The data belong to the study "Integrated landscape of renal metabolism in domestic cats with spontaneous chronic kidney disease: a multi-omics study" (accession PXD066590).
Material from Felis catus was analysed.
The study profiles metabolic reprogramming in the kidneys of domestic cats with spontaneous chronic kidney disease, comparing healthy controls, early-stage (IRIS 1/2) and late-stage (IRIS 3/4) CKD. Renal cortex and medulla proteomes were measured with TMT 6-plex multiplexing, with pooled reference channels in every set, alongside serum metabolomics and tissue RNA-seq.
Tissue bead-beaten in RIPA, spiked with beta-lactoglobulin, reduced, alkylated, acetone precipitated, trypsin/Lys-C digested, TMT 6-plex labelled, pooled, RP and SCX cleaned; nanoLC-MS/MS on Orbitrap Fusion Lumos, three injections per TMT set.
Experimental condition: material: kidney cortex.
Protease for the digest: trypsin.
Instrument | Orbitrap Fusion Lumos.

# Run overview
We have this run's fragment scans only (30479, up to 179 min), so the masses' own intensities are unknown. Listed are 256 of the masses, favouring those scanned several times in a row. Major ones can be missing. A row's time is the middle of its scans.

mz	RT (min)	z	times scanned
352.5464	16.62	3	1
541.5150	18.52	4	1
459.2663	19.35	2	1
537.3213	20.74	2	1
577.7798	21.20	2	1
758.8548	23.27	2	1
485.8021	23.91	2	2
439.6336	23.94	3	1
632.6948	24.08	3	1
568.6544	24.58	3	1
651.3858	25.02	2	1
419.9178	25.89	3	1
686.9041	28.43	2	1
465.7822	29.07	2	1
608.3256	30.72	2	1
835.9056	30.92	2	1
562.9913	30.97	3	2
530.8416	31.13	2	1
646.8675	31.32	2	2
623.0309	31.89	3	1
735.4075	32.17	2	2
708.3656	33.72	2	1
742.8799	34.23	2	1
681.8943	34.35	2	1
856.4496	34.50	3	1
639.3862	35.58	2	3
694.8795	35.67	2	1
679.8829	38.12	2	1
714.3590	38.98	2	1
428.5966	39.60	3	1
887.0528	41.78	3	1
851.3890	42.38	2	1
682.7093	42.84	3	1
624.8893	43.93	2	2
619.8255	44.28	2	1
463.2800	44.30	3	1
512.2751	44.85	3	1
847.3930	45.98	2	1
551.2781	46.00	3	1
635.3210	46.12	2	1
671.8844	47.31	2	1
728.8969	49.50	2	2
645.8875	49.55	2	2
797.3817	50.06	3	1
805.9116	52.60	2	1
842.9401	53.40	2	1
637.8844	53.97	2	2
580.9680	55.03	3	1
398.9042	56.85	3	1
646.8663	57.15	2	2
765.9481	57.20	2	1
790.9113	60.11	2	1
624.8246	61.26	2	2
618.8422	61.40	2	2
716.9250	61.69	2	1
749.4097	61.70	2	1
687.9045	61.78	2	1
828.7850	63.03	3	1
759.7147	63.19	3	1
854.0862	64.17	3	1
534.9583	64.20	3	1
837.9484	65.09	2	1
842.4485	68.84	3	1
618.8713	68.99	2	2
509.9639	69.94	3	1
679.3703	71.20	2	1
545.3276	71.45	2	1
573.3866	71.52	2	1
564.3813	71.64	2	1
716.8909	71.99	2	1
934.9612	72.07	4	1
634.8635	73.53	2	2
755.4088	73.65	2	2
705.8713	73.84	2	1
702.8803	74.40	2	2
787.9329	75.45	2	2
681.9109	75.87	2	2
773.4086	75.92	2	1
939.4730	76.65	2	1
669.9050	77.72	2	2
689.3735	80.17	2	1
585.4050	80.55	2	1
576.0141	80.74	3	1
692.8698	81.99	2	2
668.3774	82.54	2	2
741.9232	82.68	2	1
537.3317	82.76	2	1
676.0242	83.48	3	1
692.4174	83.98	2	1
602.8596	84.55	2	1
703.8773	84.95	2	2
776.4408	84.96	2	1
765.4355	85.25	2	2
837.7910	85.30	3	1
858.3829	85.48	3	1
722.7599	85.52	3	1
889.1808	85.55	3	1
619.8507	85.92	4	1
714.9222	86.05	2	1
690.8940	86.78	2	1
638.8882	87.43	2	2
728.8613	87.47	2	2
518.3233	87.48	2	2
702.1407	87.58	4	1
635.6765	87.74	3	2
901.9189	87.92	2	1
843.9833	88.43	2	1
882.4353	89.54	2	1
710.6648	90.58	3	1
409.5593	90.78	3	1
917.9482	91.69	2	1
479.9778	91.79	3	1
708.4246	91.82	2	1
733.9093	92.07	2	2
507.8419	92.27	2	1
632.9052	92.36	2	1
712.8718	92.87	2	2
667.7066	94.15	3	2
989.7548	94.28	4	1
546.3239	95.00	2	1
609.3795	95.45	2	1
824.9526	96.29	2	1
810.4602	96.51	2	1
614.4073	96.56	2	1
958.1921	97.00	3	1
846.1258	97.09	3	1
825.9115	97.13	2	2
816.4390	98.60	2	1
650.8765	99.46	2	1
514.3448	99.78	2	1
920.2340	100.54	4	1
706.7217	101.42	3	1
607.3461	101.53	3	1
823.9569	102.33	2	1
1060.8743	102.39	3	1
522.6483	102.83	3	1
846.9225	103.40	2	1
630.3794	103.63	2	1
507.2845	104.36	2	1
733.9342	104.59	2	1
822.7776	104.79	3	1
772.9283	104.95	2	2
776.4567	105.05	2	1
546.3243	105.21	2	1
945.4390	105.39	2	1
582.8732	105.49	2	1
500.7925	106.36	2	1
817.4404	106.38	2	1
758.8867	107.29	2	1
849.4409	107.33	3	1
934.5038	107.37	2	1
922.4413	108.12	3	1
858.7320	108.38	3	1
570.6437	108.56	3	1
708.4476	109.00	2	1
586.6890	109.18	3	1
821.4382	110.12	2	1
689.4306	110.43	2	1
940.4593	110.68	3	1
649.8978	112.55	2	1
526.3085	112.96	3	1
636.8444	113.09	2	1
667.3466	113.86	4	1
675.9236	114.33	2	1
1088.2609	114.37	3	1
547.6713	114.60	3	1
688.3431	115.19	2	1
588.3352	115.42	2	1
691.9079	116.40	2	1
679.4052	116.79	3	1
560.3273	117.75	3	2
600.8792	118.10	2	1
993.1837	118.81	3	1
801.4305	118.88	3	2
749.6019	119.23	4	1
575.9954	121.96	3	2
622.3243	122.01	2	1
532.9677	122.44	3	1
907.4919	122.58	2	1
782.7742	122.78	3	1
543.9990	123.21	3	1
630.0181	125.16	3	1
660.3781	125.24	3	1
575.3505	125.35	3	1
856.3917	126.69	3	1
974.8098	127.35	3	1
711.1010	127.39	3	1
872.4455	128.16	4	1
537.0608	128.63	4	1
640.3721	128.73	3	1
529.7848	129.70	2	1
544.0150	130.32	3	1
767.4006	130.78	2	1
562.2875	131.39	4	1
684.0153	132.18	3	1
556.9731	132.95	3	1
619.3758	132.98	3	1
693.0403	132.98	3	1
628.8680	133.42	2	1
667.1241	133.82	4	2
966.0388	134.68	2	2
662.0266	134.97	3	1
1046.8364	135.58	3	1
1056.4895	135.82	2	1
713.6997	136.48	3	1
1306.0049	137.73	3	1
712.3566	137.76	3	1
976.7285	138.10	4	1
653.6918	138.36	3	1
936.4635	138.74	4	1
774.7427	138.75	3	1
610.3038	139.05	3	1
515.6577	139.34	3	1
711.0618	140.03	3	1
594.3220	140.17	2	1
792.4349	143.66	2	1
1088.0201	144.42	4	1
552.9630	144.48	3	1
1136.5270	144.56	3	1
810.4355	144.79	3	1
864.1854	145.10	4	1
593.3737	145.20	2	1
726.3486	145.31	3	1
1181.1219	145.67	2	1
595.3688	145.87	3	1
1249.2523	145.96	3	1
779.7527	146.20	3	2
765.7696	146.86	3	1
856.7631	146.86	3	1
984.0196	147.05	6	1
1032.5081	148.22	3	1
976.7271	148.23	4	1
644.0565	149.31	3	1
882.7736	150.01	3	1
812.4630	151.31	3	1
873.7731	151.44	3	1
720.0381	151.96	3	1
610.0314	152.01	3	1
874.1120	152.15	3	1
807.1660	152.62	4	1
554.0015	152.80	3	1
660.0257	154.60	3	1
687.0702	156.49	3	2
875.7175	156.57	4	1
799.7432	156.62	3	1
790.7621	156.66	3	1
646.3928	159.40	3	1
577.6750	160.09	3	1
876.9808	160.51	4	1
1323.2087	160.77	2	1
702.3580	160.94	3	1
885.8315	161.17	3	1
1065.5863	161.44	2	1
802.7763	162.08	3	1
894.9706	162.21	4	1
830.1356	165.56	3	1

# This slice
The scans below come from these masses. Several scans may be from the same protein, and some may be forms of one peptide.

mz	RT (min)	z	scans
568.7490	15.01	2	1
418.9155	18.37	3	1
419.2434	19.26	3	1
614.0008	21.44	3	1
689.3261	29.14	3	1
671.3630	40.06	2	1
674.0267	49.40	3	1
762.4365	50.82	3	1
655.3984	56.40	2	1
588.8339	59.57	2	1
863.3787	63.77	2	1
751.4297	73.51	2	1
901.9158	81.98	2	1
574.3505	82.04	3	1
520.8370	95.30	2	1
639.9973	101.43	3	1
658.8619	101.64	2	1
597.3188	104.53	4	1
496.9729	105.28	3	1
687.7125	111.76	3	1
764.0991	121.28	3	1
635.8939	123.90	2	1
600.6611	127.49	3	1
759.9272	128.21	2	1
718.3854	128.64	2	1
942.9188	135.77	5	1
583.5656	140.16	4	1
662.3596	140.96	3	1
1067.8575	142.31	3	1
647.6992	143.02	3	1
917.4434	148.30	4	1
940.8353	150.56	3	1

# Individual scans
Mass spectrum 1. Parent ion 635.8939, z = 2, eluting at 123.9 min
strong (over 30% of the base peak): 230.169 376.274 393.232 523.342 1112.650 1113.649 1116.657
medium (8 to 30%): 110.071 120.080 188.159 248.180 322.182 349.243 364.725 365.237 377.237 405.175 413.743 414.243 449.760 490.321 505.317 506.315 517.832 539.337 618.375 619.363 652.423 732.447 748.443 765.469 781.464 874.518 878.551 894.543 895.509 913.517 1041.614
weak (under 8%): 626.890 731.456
Fragment ions: no assignments
Putative IDs: unidentified

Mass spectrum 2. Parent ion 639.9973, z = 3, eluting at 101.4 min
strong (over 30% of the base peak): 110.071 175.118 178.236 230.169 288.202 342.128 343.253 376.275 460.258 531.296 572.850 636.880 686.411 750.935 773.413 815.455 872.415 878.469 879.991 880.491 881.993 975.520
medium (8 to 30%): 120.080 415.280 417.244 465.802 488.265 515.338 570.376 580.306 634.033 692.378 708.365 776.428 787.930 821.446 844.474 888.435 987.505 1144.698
Fragment ions: 175.12 y1, 580.31 y4, 708.37 y5, 821.45 y6, 878.47 y7, 975.52 y8, 488.27 y8++, 460.26 b2, 531.30 b3, 872.42 b6, 342.13 internal PED, 230.17 intact tag
Putative IDs: {"[TMT6plex]-TEAPEDAPGIQELYR": "almost certain, 99%"}
Protein: Iron hydrogenase small subunit domain-containing protein (CIAO3, A0ABI7WK47)
Probably mixed in: [TMT6plex]-IK[TMT6plex]ETVDQVEELR [z=3] - 288.20 y2, 417.24 y3, 773.41 y6, 888.44 y7, 987.51 y8, 1144.70 b6

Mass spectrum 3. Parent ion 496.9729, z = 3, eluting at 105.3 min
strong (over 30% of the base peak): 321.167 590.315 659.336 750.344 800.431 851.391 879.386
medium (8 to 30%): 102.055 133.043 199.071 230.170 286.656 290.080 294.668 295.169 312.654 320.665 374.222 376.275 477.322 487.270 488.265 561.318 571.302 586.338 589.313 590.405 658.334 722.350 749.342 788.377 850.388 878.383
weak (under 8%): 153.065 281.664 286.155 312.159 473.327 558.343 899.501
Fragment ions: 376.28 y1, 477.32 y2, 590.41 y3, 487.27 b2, 586.34 b3, 800.43 b5, 899.50 b6, 558.34 a3, 102.06 Imm-E, 230.17 intact tag
Putative IDs: {"[TMT6plex]-EQVVDVLTK[TMT6plex]": "almost certain, 99%"}
Protein: NAD-capped RNA hydrolase NUDT12 (NUDT12, A0ABI7Z6I1)

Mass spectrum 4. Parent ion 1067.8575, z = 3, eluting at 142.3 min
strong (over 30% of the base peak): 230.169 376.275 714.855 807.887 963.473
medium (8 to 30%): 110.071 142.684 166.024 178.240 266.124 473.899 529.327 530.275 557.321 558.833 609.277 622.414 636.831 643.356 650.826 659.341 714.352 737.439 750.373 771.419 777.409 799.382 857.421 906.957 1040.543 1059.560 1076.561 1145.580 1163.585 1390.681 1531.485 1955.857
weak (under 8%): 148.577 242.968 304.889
Fragment ions: 376.28 y1, 622.41 y3, 737.44 y4, 1040.54 y7, 557.32 b4, 777.41 b6, 963.47 b8, 1076.56 b9, 1163.59 b10, 650.83 b11++, 714.86 b12++, 750.37 b13++, 807.89 b14++, 857.42 b15++, 906.96 b16++, 1145.58 b10-H2O, 799.38 b14-NH3++, 529.33 a4, 266.12 internal HQ, 110.07 Imm-H, 230.17 intact tag
Putative IDs: {"[TMT6plex]-GGNVGYGELSHQADVVMSMSTDDFVK[TMT6plex]": "more likely than not, 75%"}

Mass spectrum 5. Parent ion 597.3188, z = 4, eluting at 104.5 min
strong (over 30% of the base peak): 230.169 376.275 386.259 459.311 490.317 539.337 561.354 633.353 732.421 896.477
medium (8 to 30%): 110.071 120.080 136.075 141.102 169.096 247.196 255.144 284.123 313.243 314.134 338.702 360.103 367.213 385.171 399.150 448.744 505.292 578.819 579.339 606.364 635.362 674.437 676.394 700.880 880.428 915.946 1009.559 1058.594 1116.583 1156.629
Fragment ions: 376.28 y1, 539.34 y2, 676.39 y3, 338.70 y3++, 367.21 y4++, 896.48 y5, 448.74 y5++, 1009.56 y6, 1156.63 y7, 578.82 y7++, 635.36 y8++, 700.88 y9++, 880.43 y12++, 915.95 y13++, 459.31 b2, 141.10 internal PA-CO, 169.10 internal PA, 284.12 internal PAD, 360.10 internal DDE, 399.15 internal PADD, 110.07 Imm-H, 120.08 Imm-F, 136.08 Imm-Y, 230.17 intact tag
Putative IDs: {"TK[TMT6plex]PADDEMLFIYGHYK[TMT6plex]": "almost certain, 99%"}
Protein: Acyl-CoA-binding protein (REEP5, A0ABI7WN12)

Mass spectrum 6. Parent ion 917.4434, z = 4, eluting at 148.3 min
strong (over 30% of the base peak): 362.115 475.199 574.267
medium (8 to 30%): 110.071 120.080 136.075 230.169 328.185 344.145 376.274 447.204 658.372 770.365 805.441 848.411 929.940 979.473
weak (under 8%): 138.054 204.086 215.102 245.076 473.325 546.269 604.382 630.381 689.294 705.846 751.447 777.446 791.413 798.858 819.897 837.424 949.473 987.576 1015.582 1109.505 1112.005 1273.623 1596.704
Fragment ions: 949.47 y8, 1109.51 y9, 1596.70 y13, 798.86 y13++, 1273.62 b10, 705.85 b11++, 770.37 b12++, 819.90 b13++, 848.41 b14++, 929.94 b15++, 979.47 b16++, 110.07 Imm-H, 120.08 Imm-F, 136.08 Imm-Y, 230.17 intact tag
Putative IDs: {"[TMT6plex]-VADEMDVNIGHEVGYVIPFENC[Carbamidomethyl]C[Carbamidomethyl]ASETILR": "highly likely, 90%"}
Protein: Helicase ATP-binding domain-containing protein (DHX32, A0ABI7WZS1)

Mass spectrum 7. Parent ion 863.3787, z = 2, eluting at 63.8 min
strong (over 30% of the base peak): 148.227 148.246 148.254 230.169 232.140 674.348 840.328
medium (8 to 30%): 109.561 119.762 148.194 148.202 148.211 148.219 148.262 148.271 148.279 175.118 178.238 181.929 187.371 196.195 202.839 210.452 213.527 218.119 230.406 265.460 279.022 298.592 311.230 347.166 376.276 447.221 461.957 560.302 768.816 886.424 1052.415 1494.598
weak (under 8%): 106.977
Fragment ions: 175.12 y1, 232.14 y2, 347.17 y3, 840.33 y7, 1052.42 y9, 447.22 b2, 560.30 b3, 674.35 b4, 886.42 b6, 1494.60 b11, 230.17 intact tag
Putative IDs: {"[TMT6plex]-GC[Carbamidomethyl]LNPDGFEC[Carbamidomethyl]N[Deamidated]GR": "almost certain, 99%"}
Protein: Integrin beta (ITGB2, A0ABI7ZVN3)

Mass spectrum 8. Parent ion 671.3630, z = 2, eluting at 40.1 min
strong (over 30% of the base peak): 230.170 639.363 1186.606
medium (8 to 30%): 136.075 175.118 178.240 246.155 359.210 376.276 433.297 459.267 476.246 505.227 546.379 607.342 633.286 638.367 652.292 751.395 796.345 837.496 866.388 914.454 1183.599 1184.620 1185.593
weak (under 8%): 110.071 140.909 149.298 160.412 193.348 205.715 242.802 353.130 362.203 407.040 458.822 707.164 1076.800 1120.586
Fragment ions: 376.28 y1, 433.30 y2, 546.38 y3, 837.50 y6, 505.23 b2, 633.29 b4, 796.35 b5, 362.20 a1, 136.08 Imm-Y, 230.17 intact tag
Putative IDs: {"[TMT6plex]-C[Carbamidomethyl]DAGYIGK[TMT6plex]": "almost certain, 98%"}
Protein: Integrin beta (ITGB2, A0ABI7ZVN3)

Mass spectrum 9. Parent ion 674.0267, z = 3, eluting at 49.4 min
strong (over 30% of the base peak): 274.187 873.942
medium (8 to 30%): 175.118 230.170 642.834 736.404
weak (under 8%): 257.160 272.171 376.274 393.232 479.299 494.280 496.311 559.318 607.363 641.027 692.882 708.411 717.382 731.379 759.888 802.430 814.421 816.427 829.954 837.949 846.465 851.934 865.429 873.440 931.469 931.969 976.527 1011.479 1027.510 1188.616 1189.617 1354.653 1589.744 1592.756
Fragment ions: 175.12 y1, 274.19 y2, 559.32 y5, 1027.51 y9, 642.83 y11++, 814.42 y14++, 393.23 b1, 494.28 b2, 607.36 b3, 736.40 b4, 731.38 b10++, 759.89 b11++, 873.94 b13++, 257.16 y2-NH3, 976.53 b6-NH3, 865.43 b13-NH3++, 708.41 a4, 230.17 intact tag
Putative IDs: {"[TMT6plex]-YTLETRPNQEGIDVR": "almost certain, 99%"}
Protein: Insulin degrading enzyme (IDE, A0ABI7XGX2)

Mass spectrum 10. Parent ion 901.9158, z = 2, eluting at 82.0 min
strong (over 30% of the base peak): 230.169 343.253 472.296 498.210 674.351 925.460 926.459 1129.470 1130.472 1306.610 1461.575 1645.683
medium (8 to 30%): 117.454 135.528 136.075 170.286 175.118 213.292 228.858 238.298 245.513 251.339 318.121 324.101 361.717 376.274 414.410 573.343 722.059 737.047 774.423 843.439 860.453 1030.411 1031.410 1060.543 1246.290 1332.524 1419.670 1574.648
Fragment ions: 175.12 y1, 498.21 y3, 1030.41 y8, 1129.47 y9, 343.25 b1, 472.30 b2, 674.35 b4, 860.45 b6, 318.12 y2-NH3, 136.08 Imm-Y, 230.17 intact tag, 1130.47 y9 isotope
Putative IDs: {"[TMT6plex]-LESDVSAQMDYC[Carbamidomethyl]R": "almost certain, 99%"}
Protein: Fibrinogen beta chain (FGB, A0ABI7Z0Z5)

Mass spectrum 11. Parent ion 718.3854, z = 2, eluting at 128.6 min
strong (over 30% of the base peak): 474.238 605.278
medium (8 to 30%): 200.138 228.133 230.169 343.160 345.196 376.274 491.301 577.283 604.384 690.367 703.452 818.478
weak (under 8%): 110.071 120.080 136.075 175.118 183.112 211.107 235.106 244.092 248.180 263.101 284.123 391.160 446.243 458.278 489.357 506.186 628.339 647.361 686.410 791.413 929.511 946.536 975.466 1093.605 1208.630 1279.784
Fragment ions: 376.27 y1, 491.30 y2, 604.38 y3, 703.45 y4, 818.48 y5, 946.54 y6, 1093.61 y7, 1208.63 y8, 228.13 b2, 343.16 b3, 929.51 y6-NH3, 211.11 b2-NH3, 200.14 a2, 391.16 internal DFQ, 506.19 internal DFQD, 120.08 Imm-F, 230.17 intact tag
Putative IDs: {"NLDFQDVLDK[TMT6plex]": "almost certain, 99%"}
Protein: RNA-splicing ligase RtcB homolog (RTCB, A0ABI7ZBM5)

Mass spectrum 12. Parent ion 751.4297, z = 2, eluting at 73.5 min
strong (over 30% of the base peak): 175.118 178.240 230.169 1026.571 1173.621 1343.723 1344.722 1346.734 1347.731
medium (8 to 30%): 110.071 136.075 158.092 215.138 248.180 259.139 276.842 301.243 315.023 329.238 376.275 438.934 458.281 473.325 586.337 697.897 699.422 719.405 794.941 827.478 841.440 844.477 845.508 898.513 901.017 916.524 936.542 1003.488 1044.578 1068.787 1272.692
Fragment ions: 175.12 y1, 916.52 y8, 1044.58 y9, 1173.62 y10, 329.24 b1, 458.28 b2, 586.34 b3, 699.42 b4, 827.48 b5, 898.51 b6, 1026.57 b7, 158.09 y1-NH3, 259.14 y2-NH3, 301.24 a1, 230.17 intact tag
Putative IDs: {"[TMT6plex]-VEQLQAQLSTR": "almost certain, 99%"}
Protein: Calcium-binding and coiled-coil domain-containing protein 2 (CALCOCO2, A0ABI7ZU85)

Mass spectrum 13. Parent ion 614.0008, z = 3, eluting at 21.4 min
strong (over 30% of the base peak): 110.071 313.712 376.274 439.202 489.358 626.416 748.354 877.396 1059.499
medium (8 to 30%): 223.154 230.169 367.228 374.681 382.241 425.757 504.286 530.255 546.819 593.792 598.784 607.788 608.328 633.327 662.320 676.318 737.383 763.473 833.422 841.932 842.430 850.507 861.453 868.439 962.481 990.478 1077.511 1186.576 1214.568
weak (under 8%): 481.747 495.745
Fragment ions: 376.27 y1, 489.36 y2, 626.42 y3, 313.71 y3++, 763.47 y4, 382.24 y4++, 850.51 y5, 425.76 y5++, 546.82 y7++, 737.38 y10++, 367.23 b1, 504.29 b2, 633.33 b3, 748.35 b4, 374.68 b4++, 877.40 b5, 439.20 b5++, 990.48 b6, 495.75 b6++, 1077.51 b7, 1214.57 b8, 607.79 b8++, 676.32 b9++, 1059.50 b7-H2O, 530.26 b7-H2O++, 598.78 b8-H2O++, 962.48 a6, 1186.58 a8, 608.33 prec-NH3+++, 110.07 Imm-H, 230.17 intact tag
Putative IDs: {"[TMT6plex]-HHEDEISHHIK[TMT6plex]": "almost certain, 99%"}
Protein: ATPase inhibitor, mitochondrial (A0ABI7ZT71)

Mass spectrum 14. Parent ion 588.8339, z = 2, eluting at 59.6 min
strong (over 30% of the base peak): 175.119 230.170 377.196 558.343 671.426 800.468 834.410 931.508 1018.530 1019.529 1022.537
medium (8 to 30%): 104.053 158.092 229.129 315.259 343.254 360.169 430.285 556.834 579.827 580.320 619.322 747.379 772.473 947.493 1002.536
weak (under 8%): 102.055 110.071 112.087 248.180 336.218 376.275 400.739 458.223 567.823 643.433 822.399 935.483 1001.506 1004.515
Fragment ions: 175.12 y1, 377.20 y3, 619.32 y5, 747.38 y6, 834.41 y7, 343.25 b1, 430.29 b2, 558.34 b3, 671.43 b4, 800.47 b5, 931.51 b6, 1002.54 b7, 158.09 y1-NH3, 229.13 y2-NH3, 360.17 y3-NH3, 315.26 a1, 643.43 a4, 772.47 a5, 579.83 prec-H2O++, 580.32 prec-NH3++, 458.22 internal SQLE, 102.06 Imm-E, 104.05 Imm-M, 112.09 Imm-R-NH3, 230.17 intact tag
Putative IDs: {"[TMT6plex]-ISQLEMAR": "almost certain, 99%"}
Protein: FERM domain-containing protein (MSN, A0ABI7X2K5)

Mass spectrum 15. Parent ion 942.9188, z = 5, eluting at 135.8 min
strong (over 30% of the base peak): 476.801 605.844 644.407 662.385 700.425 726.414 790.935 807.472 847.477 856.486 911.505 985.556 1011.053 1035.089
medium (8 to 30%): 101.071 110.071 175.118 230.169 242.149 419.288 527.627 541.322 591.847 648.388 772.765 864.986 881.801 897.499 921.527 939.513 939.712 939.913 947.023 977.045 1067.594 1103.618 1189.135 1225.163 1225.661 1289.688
Fragment ions: 175.12 y1, 644.41 y6, 856.49 y8, 700.43 y11++, 807.47 y13++, 864.99 y14++, 921.53 y15++, 985.56 y16++, 1035.09 y17++, 1103.62 y18++, 1225.16 y20++, 897.50 y22+++, 419.29 b3++, 476.80 b4++, 541.32 b5++, 605.84 b6++, 662.39 b7++, 726.41 b8++, 790.94 b9++, 527.63 b9+++, 847.48 b10++, 911.51 b11++, 947.02 b12++, 1011.05 b13++, 1067.59 b14++, 1189.14 b16++, 977.05 y16-NH3++, 939.51 prec-NH3^5, 242.15 internal IQ, 101.07 Imm-Q, 110.07 Imm-H, 230.17 intact tag, 939.71 prec-NH3^5 isotope, 939.91 prec-NH3^5 2nd isotope, 1225.66 y20++ isotope
Putative IDs: {"[TMT6plex]-K[TMT6plex]LHDEEIQELQAQIQDQHVQIDVDVSK[TMT6plex]PDLTAALR": "almost certain, 99%"}
Protein: Vimentin (VIM, A0ABI7YXG4)

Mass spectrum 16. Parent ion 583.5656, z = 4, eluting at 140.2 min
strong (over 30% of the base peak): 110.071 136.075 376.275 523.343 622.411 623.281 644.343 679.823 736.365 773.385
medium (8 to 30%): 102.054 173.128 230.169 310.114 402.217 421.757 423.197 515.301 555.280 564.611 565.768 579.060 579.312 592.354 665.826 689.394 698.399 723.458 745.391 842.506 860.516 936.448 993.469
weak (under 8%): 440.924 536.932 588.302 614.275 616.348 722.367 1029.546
Fragment ions: 376.28 y1, 523.34 y2, 622.41 y3, 723.46 y4, 860.52 y5, 698.40 y10++, 402.22 b2, 515.30 b3, 644.34 b4, 773.39 b5, 936.45 b6, 993.47 b7, 565.77 b8++, 623.28 b9++, 679.82 b10++, 736.37 b11++, 536.93 b12+++, 842.51 y5-H2O, 421.76 y5-H2O++, 592.35 y8-H2O++, 689.39 y10-H2O++, 614.28 b9-H2O++, 616.35 a4, 745.39 a5, 579.06 prec-H2O++++, 579.31 prec-NH3++++, 310.11 internal GHD, 423.20 internal GHDL, 102.05 Imm-E, 110.07 Imm-H, 136.08 Imm-Y, 230.17 intact tag
Putative IDs: {"[TMT6plex]-GDLEEYGHDLLHTVFK[TMT6plex]": "almost certain, 99%"}
Protein: Nicotinamide phosphoribosyltransferase (NAMPT, A0ABI7XB65)

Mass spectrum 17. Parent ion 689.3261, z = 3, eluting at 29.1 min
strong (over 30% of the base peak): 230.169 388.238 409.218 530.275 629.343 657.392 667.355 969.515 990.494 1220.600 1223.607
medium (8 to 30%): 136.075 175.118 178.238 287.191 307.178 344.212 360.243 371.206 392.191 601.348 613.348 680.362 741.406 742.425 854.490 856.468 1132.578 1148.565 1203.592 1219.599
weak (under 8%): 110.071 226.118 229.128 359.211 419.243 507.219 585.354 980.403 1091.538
Fragment ions: 980.40 y8, 530.28 b3, 629.34 b4, 742.43 b5, 856.47 b6, 601.35 a4, 110.07 Imm-H, 230.17 intact tag
Putative IDs: {"[TMT6plex]-DGQVINETSQHHDDLE": "highly likely, 90%"}
Protein: Vimentin (VIM, A0ABI7YXG4)
Probably mixed in: [TMT6plex]-GTPQQIDYAR [z=2] - 175.12 y1, 388.24 b2, 409.22 y3, 613.35 b4, 741.41 b5, 854.49 b6, 969.52 b7, 990.49 y8, 1091.54 y9, 1132.58 b8

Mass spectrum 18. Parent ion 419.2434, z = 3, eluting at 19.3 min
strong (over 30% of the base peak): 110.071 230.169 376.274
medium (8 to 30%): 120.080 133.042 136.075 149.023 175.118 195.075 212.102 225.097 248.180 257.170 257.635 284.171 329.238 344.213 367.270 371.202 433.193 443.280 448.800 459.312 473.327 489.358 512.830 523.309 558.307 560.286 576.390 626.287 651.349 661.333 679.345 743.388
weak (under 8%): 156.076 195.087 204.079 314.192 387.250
Fragment ions: 376.27 y1, 257.17 y2++, 314.19 y4++, 344.21 b1, 443.28 b2, 558.31 b3, 743.39 b6, 110.07 Imm-H, 230.17 intact tag
Putative IDs: {"[TMT6plex]-NVN[Deamidated]AGGHK[TMT6plex]": "almost certain, 99%"}
Protein: Non-selective voltage-gated ion channel VDAC1 (VDAC2, A0ABI8A0Q6)

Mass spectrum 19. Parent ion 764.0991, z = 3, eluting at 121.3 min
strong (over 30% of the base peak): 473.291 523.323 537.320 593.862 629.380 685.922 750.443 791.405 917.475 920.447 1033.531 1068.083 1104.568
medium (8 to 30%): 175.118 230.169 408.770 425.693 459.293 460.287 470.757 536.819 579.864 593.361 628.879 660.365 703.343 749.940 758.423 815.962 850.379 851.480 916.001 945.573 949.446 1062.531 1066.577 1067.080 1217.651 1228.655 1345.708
Fragment ions: 175.12 y1, 460.29 y4, 660.37 y6, 791.41 y7, 920.45 y8, 1033.53 y9, 1104.57 y10, 1217.65 y11, 1345.71 y12, 408.77 b3++, 945.57 b4, 473.29 b4++, 537.32 b5++, 593.86 b6++, 629.38 b7++, 685.92 b8++, 750.44 b9++, 815.96 b10++, 851.48 b11++, 916.00 b12++, 758.42 prec-NH3+++, 230.17 intact tag
Putative IDs: {"[TMT6plex]-K[TMT6plex]TQEQLALEMAELTAR": "almost certain, 99%"}
Protein: FERM domain-containing protein (MSN, A0ABI7X2K5)
Probably mixed in: [TMT6plex]-DGDSVM[Oxidation]VLPTIPEDEAK[TMT6plex] [z=3] - 703.34 b5, 850.38 b6, 917.48 y6, 949.45 b7, 1062.53 b8, 1228.66 y9

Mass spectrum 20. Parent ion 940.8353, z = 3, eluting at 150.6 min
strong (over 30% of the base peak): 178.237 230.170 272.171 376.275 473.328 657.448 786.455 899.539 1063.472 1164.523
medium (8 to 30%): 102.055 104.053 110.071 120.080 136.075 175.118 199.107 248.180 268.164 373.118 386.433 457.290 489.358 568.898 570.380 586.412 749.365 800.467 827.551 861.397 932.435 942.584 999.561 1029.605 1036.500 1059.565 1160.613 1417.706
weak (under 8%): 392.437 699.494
Fragment ions: 376.28 y1, 473.33 y2, 586.41 y3, 699.49 y4, 827.55 y5, 942.58 y6, 1029.61 y7, 457.29 b2, 570.38 b3, 786.46 b5, 899.54 b6, 1059.57 b7, 1160.61 b8, 1417.71 b10, 102.06 Imm-E, 230.17 intact tag
Putative IDs: {"[TMT6plex]-NLITDIC[Carbamidomethyl]TEQC[Carbamidomethyl]TLSDQLLPK[TMT6plex]": "almost certain, 99%"}
Protein: Nck-associated protein 1 (NCKAP1, A0ABI7Z1X5)

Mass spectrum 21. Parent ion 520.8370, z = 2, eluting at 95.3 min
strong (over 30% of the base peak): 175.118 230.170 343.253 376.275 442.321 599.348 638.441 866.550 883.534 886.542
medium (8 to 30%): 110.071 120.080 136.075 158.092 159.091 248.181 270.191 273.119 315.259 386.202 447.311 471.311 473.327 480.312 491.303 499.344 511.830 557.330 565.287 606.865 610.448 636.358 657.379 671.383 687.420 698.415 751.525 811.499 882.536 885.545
Fragment ions: 175.12 y1, 599.35 y5, 698.42 y6, 343.25 b1, 442.32 b2, 638.44 b4, 751.53 b5, 866.55 b6, 158.09 y1-NH3, 273.12 y2-NH3, 386.20 y3-NH3, 315.26 a1, 610.45 a4, 511.83 prec-H2O++, 230.17 intact tag
Putative IDs: {"[TMT6plex]-LVPVLDR": "highly likely, 95%"}
Protein: Enoyl reductase (ER) domain-containing protein (TP53I3, A0ABI7X012)

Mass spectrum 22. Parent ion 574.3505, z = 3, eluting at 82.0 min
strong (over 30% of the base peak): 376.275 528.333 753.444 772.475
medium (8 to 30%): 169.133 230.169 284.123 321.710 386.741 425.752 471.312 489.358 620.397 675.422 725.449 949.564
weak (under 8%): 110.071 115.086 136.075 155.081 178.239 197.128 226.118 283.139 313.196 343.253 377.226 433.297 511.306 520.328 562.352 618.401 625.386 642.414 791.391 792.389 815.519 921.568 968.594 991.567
Fragment ions: 376.28 y1, 489.36 y2, 618.40 y3, 675.42 y4, 772.48 y5, 386.74 y5++, 968.59 y7, 343.25 b1, 471.31 b2, 528.33 b3, 625.39 b4, 753.44 b5, 949.56 b7, 511.31 b3-NH3, 725.45 a5, 921.57 a7, 155.08 internal GP, 169.13 internal PV-CO, 197.13 internal PV, 226.12 internal PQ, 283.14 internal QGP, 284.12 internal PGE, 230.17 intact tag
Putative IDs: {"[TMT6plex]-IQGPQPVPGEIK[TMT6plex]": "almost certain, 99%"}
Protein: Mitochondrial 2-oxodicarboxylate carrier (SLC25A21, A0ABI7X4Q2)

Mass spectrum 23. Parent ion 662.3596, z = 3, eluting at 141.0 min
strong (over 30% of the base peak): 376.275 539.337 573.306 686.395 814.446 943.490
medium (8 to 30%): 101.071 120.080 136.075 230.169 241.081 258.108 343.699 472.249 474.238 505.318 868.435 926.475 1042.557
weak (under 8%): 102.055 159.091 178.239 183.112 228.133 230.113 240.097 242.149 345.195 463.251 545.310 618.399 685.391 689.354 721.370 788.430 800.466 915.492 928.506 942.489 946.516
Fragment ions: 376.28 y1, 539.34 y2, 345.20 b1, 474.24 b2, 573.31 b3, 686.40 b4, 814.45 b5, 943.49 b6, 1042.56 b7, 463.25 y5-H2O++, 545.31 a3, 915.49 a6, 228.13 internal VQ, 230.11 internal QE-CO, 240.10 internal QE-H2O, 242.15 internal IQ, 258.11 internal QE, 101.07 Imm-Q, 102.06 Imm-E, 120.08 Imm-F, 136.08 Imm-Y, 230.17 intact tag
Putative IDs: {"[TMT6plex]-DEVIQEVQEFYK[TMT6plex]": "almost certain, 99%"}
Protein: CD9 antigen (CD9, P40239)

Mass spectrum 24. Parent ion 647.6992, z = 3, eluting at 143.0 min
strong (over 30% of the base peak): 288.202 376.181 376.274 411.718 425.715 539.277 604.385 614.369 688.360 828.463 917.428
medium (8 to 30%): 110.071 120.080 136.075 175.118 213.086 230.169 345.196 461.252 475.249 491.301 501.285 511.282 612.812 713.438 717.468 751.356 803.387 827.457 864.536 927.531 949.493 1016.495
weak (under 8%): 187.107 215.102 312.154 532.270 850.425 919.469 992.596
Fragment ions: 376.27 y1, 491.30 y2, 604.39 y3, 717.47 y4, 864.54 y5, 992.60 y6, 345.20 b1, 539.28 b3, 751.36 b5, 376.18 b5++, 850.43 b6, 425.72 b6++, 949.49 b7, 475.25 b7++, 612.81 b9++, 511.28 a3, 187.11 internal DV-CO, 213.09 internal PD, 215.10 internal DV, 312.15 internal PDV, 110.07 Imm-H, 120.08 Imm-F, 230.17 intact tag
Putative IDs: {"[TMT6plex]-N[Deamidated]GHPDVVQFLLDK[TMT6plex]": "almost certain, 99%"}
Protein: NAD-capped RNA hydrolase NUDT12 (NUDT12, A0ABI7Z6I1)

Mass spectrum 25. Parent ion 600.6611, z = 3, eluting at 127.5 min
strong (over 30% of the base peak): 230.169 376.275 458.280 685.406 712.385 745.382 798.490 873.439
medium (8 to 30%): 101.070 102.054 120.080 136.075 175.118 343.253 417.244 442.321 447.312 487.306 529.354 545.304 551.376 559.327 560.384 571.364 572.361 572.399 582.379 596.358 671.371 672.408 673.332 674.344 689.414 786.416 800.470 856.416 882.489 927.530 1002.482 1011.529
Fragment ions: 175.12 y1, 417.24 y3, 545.30 y4, 674.34 y5, 745.38 y6, 873.44 y7, 1002.48 y8, 343.25 b1, 458.28 b2, 571.36 b3, 685.41 b4, 798.49 b5, 927.53 b6, 856.42 y7-NH3, 101.07 Imm-Q, 102.05 Imm-E, 230.17 intact tag
Putative IDs: {"[TMT6plex]-IDLNLEQAEQLER": "almost certain, 99%"}
Protein: Family with sequence similarity 98 member B (FAM98B, A0ABI7YT72)

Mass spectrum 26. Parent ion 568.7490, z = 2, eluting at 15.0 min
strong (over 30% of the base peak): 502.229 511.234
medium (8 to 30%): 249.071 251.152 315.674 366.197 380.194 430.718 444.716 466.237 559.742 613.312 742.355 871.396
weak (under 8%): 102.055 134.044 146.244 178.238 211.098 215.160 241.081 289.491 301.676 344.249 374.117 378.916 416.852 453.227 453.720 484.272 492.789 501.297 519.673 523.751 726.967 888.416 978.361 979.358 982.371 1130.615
Fragment ions: 134.04 y1, 249.07 y2, 501.30 b2, 380.19 b4++, 888.42 b5, 444.72 b5++, 502.23 b6++, 484.27 b2-NH3, 613.31 b3-NH3, 742.36 b4-NH3, 871.40 b5-NH3, 559.74 prec-H2O++, 374.12 internal DEE, 102.06 Imm-E
Putative IDs: {"[TMT6plex]-RDEEEDD": "highly likely, 85%"}
Protein: ATPase inhibitor, mitochondrial (A0ABI7ZT71)

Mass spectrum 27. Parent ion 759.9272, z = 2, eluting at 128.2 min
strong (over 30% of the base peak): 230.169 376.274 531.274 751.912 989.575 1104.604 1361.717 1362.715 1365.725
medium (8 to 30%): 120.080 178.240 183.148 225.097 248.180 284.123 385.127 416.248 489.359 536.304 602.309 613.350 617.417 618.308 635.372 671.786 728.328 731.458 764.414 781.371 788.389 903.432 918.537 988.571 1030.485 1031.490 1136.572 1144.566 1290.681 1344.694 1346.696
Fragment ions: 376.27 y1, 489.36 y2, 617.42 y3, 731.46 y4, 988.57 y6, 416.25 b1, 531.27 b2, 602.31 b3, 788.39 b4, 1030.49 b6, 230.17 intact tag
Putative IDs: {"[TMT6plex]-WDAWNQLK[TMT6plex]": "almost certain, 99%"}
Protein: Acyl-CoA-binding protein (REEP5, A0ABI7WN12)

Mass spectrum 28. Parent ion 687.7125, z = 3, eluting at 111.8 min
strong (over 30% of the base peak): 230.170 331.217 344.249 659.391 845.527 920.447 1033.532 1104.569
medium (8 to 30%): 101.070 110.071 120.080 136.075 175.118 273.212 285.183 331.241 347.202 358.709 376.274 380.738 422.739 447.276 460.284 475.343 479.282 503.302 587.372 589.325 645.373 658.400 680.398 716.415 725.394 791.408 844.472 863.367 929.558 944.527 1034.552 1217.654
Against scan 19, the neutral mass is about 229.16 Da lighter. Shared peaks include that scan's y1, y4, y7, y8, y9, y10 and y11. Moved by the same mass, divided by the ion's charge: that scan's b4 to 716.42, b4++ to 358.71, b5++ to 422.74, b6++ to 479.28.
Fragment ions: 175.12 y1, 347.20 y3, 460.28 y4, 589.33 y5, 791.41 y7, 920.45 y8, 1033.53 y9, 1104.57 y10, 1217.65 y11, 587.37 b3, 716.42 b4, 358.71 b4++, 844.47 b5, 422.74 b5++, 479.28 b6++, 285.18 b3-H2O++, 101.07 Imm-Q, 230.17 intact tag
Putative IDs: {"K[TMT6plex]TQEQLALEMAELTAR": "more likely than not, 65%", "[TMT6plex]-KTQEQLALEMAELTAR": "less likely, 30%"}
Protein: FERM domain-containing protein (MSN, A0ABI7X2K5)

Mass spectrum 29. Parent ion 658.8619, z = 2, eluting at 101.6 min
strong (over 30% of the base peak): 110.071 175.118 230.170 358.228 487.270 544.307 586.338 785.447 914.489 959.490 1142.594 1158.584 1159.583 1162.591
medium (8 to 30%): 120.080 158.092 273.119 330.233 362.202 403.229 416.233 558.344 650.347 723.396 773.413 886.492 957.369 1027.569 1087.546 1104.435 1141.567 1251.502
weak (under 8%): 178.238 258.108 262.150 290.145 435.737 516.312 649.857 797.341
Fragment ions: 175.12 y1, 290.15 y2, 403.23 y3, 773.41 y6, 959.49 y7, 358.23 b1, 544.31 b2, 785.45 b4, 914.49 b5, 1027.57 b6, 1142.59 b7, 158.09 y1-NH3, 273.12 y2-NH3, 330.23 a1, 516.31 a2, 886.49 a5, 649.86 prec-H2O++, 650.35 prec-NH3++, 258.11 internal QE, 230.17 intact tag
Putative IDs: {"[TMT6plex]-QWLQEIDR": "almost certain, 99%"}
Protein: small monomeric GTPase (RAB1A, A0ABI7ZMN3)

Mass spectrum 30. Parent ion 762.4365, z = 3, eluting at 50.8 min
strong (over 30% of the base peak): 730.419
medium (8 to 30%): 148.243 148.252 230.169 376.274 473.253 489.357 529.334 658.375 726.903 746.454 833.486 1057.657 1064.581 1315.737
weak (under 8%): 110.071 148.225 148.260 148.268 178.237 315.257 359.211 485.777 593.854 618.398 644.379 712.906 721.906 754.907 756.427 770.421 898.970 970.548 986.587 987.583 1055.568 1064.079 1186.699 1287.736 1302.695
Fragment ions: 376.27 y1, 489.36 y2, 618.40 y3, 746.45 y4, 833.49 y5, 970.55 y6, 485.78 y6++, 1057.66 b5, 529.33 b5++, 1186.70 b6, 593.85 b6++, 1315.74 b7, 658.38 b7++, 726.90 b8++, 770.42 b9++, 898.97 b11++, 315.26 a1, 756.43 prec-H2O+++, 110.07 Imm-H, 230.17 intact tag
Putative IDs: {"[TMT6plex]-LK[TMT6plex]ELDEEHSQELK[TMT6plex]": "almost certain, 99%"}
Protein: non-specific serine/threonine protein kinase (SLK, A0ABI7VZE5)

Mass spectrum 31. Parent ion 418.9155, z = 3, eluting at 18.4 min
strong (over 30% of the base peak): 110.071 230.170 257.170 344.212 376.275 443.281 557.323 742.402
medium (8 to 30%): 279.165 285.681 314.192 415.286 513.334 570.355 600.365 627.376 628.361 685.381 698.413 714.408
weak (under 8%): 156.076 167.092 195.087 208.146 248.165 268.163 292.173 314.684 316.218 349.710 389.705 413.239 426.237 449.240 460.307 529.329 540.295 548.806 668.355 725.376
Against scan 18, the neutral mass is about 0.98 Da lighter. Shared peaks include that scan's b1, b2, y1, y2++ and y4++. Moved by the same mass: scan 18's b3 to 557.32, b6 to 742.40.
Fragment ions: 376.28 y1, 513.33 y2, 257.17 y2++, 570.36 y3, 285.68 y3++, 627.38 y4, 314.19 y4++, 698.41 y5, 349.71 y5++, 344.21 b1, 443.28 b2, 557.32 b3, 628.36 b4, 685.38 b5, 742.40 b6, 540.30 b3-NH3, 668.36 b5-NH3, 725.38 b6-NH3, 316.22 a1, 415.29 a2, 529.33 a3, 600.37 a4, 714.41 a6, 413.24 prec-NH3+++, 167.09 internal GH-CO, 195.09 internal GH, 110.07 Imm-H, 230.17 intact tag
Putative IDs: {"[TMT6plex]-NVNAGGHK[TMT6plex]": "almost certain, 99%"}
Protein: Non-selective voltage-gated ion channel VDAC1 (VDAC2, A0ABI8A0Q6)

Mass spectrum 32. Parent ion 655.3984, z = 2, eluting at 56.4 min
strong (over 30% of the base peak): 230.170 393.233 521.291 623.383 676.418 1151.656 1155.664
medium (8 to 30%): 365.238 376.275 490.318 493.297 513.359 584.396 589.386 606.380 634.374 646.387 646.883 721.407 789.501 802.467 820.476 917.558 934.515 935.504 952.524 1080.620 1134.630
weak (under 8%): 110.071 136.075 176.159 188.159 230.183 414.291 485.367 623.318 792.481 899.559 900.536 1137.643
Fragment ions: 376.28 y1, 490.32 y2, 589.39 y3, 676.42 y4, 789.50 y5, 917.56 y6, 393.23 b1, 521.29 b2, 634.37 b3, 721.41 b4, 820.48 b5, 934.52 b6, 900.54 y6-NH3, 802.47 b5-H2O, 365.24 a1, 493.30 a2, 606.38 a3, 792.48 a5, 646.39 prec-H2O++, 646.88 prec-NH3++, 136.08 Imm-Y, 230.17 intact tag
Putative IDs: {"[TMT6plex]-YQLSVNK[TMT6plex]": "almost certain, 99%"}
Protein: Fibrinogen beta chain (FGB, A0ABI7Z0Z5)

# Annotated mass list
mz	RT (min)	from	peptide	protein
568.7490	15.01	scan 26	[TMT6plex]-RDEEEDD	ATPase inhibitor, mitochondrial (A0ABI7ZT71)
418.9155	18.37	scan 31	[TMT6plex]-NVNAGGHK[TMT6plex]	VDAC2
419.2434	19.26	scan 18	[TMT6plex]-NVN[Deamidated]AGGHK[TMT6plex]	VDAC2
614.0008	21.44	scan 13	[TMT6plex]-HHEDEISHHIK[TMT6plex]	ATPase inhibitor, mitochondrial (A0ABI7ZT71)
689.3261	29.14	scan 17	[TMT6plex]-DGQVINETSQHHDDLE	VIM
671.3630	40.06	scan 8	[TMT6plex]-C[Carbamidomethyl]DAGYIGK[TMT6plex]	ITGB2
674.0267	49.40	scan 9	[TMT6plex]-YTLETRPNQEGIDVR	IDE
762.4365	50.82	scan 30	[TMT6plex]-LK[TMT6plex]ELDEEHSQELK[TMT6plex]	SLK
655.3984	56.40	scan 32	[TMT6plex]-YQLSVNK[TMT6plex]	FGB
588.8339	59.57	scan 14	[TMT6plex]-ISQLEMAR	MSN
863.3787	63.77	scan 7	[TMT6plex]-GC[Carbamidomethyl]LNPDGFEC[Carbamidomethyl]N[Deamidated]GR	ITGB2
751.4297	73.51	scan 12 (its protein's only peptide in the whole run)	[TMT6plex]-VEQLQAQLSTR	CALCOCO2 (rests on one peptide)
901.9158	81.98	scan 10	[TMT6plex]-LESDVSAQMDYC[Carbamidomethyl]R	FGB
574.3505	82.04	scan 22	[TMT6plex]-IQGPQPVPGEIK[TMT6plex]	SLC25A21
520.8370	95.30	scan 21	[TMT6plex]-LVPVLDR	TP53I3
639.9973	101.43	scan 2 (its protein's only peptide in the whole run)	[TMT6plex]-TEAPEDAPGIQELYR	CIAO3 (rests on one peptide)
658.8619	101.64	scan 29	[TMT6plex]-QWLQEIDR	RAB1A
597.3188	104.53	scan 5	TK[TMT6plex]PADDEMLFIYGHYK[TMT6plex]	REEP5
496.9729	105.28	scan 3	[TMT6plex]-EQVVDVLTK[TMT6plex]	NUDT12
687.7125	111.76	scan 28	K[TMT6plex]TQEQLALEMAELTAR (site uncertain)	MSN
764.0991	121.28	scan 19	[TMT6plex]-K[TMT6plex]TQEQLALEMAELTAR	MSN
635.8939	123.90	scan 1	not assigned	-
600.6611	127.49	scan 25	[TMT6plex]-IDLNLEQAEQLER	FAM98B
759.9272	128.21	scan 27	[TMT6plex]-WDAWNQLK[TMT6plex]	REEP5
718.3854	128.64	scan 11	NLDFQDVLDK[TMT6plex]	RTCB
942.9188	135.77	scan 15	[TMT6plex]-K[TMT6plex]LHDEEIQELQAQIQDQHVQIDVDVSK[TMT6plex]PDLTAALR	VIM
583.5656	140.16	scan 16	[TMT6plex]-GDLEEYGHDLLHTVFK[TMT6plex]	NAMPT
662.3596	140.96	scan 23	[TMT6plex]-DEVIQEVQEFYK[TMT6plex]	CD9
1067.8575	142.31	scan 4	[TMT6plex]-GGNVGYGELSHQADVVMSMSTDDFVK[TMT6plex] (uncertain)	-
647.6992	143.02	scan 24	[TMT6plex]-N[Deamidated]GHPDVVQFLLDK[TMT6plex]	NUDT12
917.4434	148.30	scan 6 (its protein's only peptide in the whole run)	[TMT6plex]-VADEMDVNIGHEVGYVIPFENC[Carbamidomethyl]C[Carbamidomethyl]ASETILR	DHX32 (rests on one peptide)
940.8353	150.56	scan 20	[TMT6plex]-NLITDIC[Carbamidomethyl]TEQC[Carbamidomethyl]TLSDQLLPK[TMT6plex]	NCKAP1

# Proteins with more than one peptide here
- Scans 3 and 24: 2 peptides of NAD-capped RNA hydrolase NUDT12 (NUDT12, A0ABI7Z6I1). These scans cover residues 56-68 and 424-432 of its 461 residues.
- Scans 5 and 27: 2 peptides of Acyl-CoA-binding protein (REEP5, A0ABI7WN12). These scans cover residues 108-123 and 146-153 of its 177 residues.
- Scans 7 and 8: 2 peptides of Integrin beta (ITGB2, A0ABI7ZVN3). These scans cover residues 489-496 and 598-610 of its 787 residues.
- Scans 10 and 32: 2 peptides of Fibrinogen beta chain (FGB, A0ABI7Z0Z5). These scans cover residues 252-264 and 408-414 of its 531 residues.
- Scans 13 and 26: 2 peptides of ATPase inhibitor, mitochondrial (A0ABI7ZT71). These scans cover residues 102-112 and 133-139 of its 139 residues.
- Scans 14, 19 and 28: 2 peptides of FERM domain-containing protein (MSN, A0ABI7X2K5). These scans cover residues 488-511 of its 653 residues.
- Scans 15 and 17: 2 peptides of Vimentin (VIM, A0ABI7YXG4). These scans cover residues 236-270 and 451-466 of its 466 residues.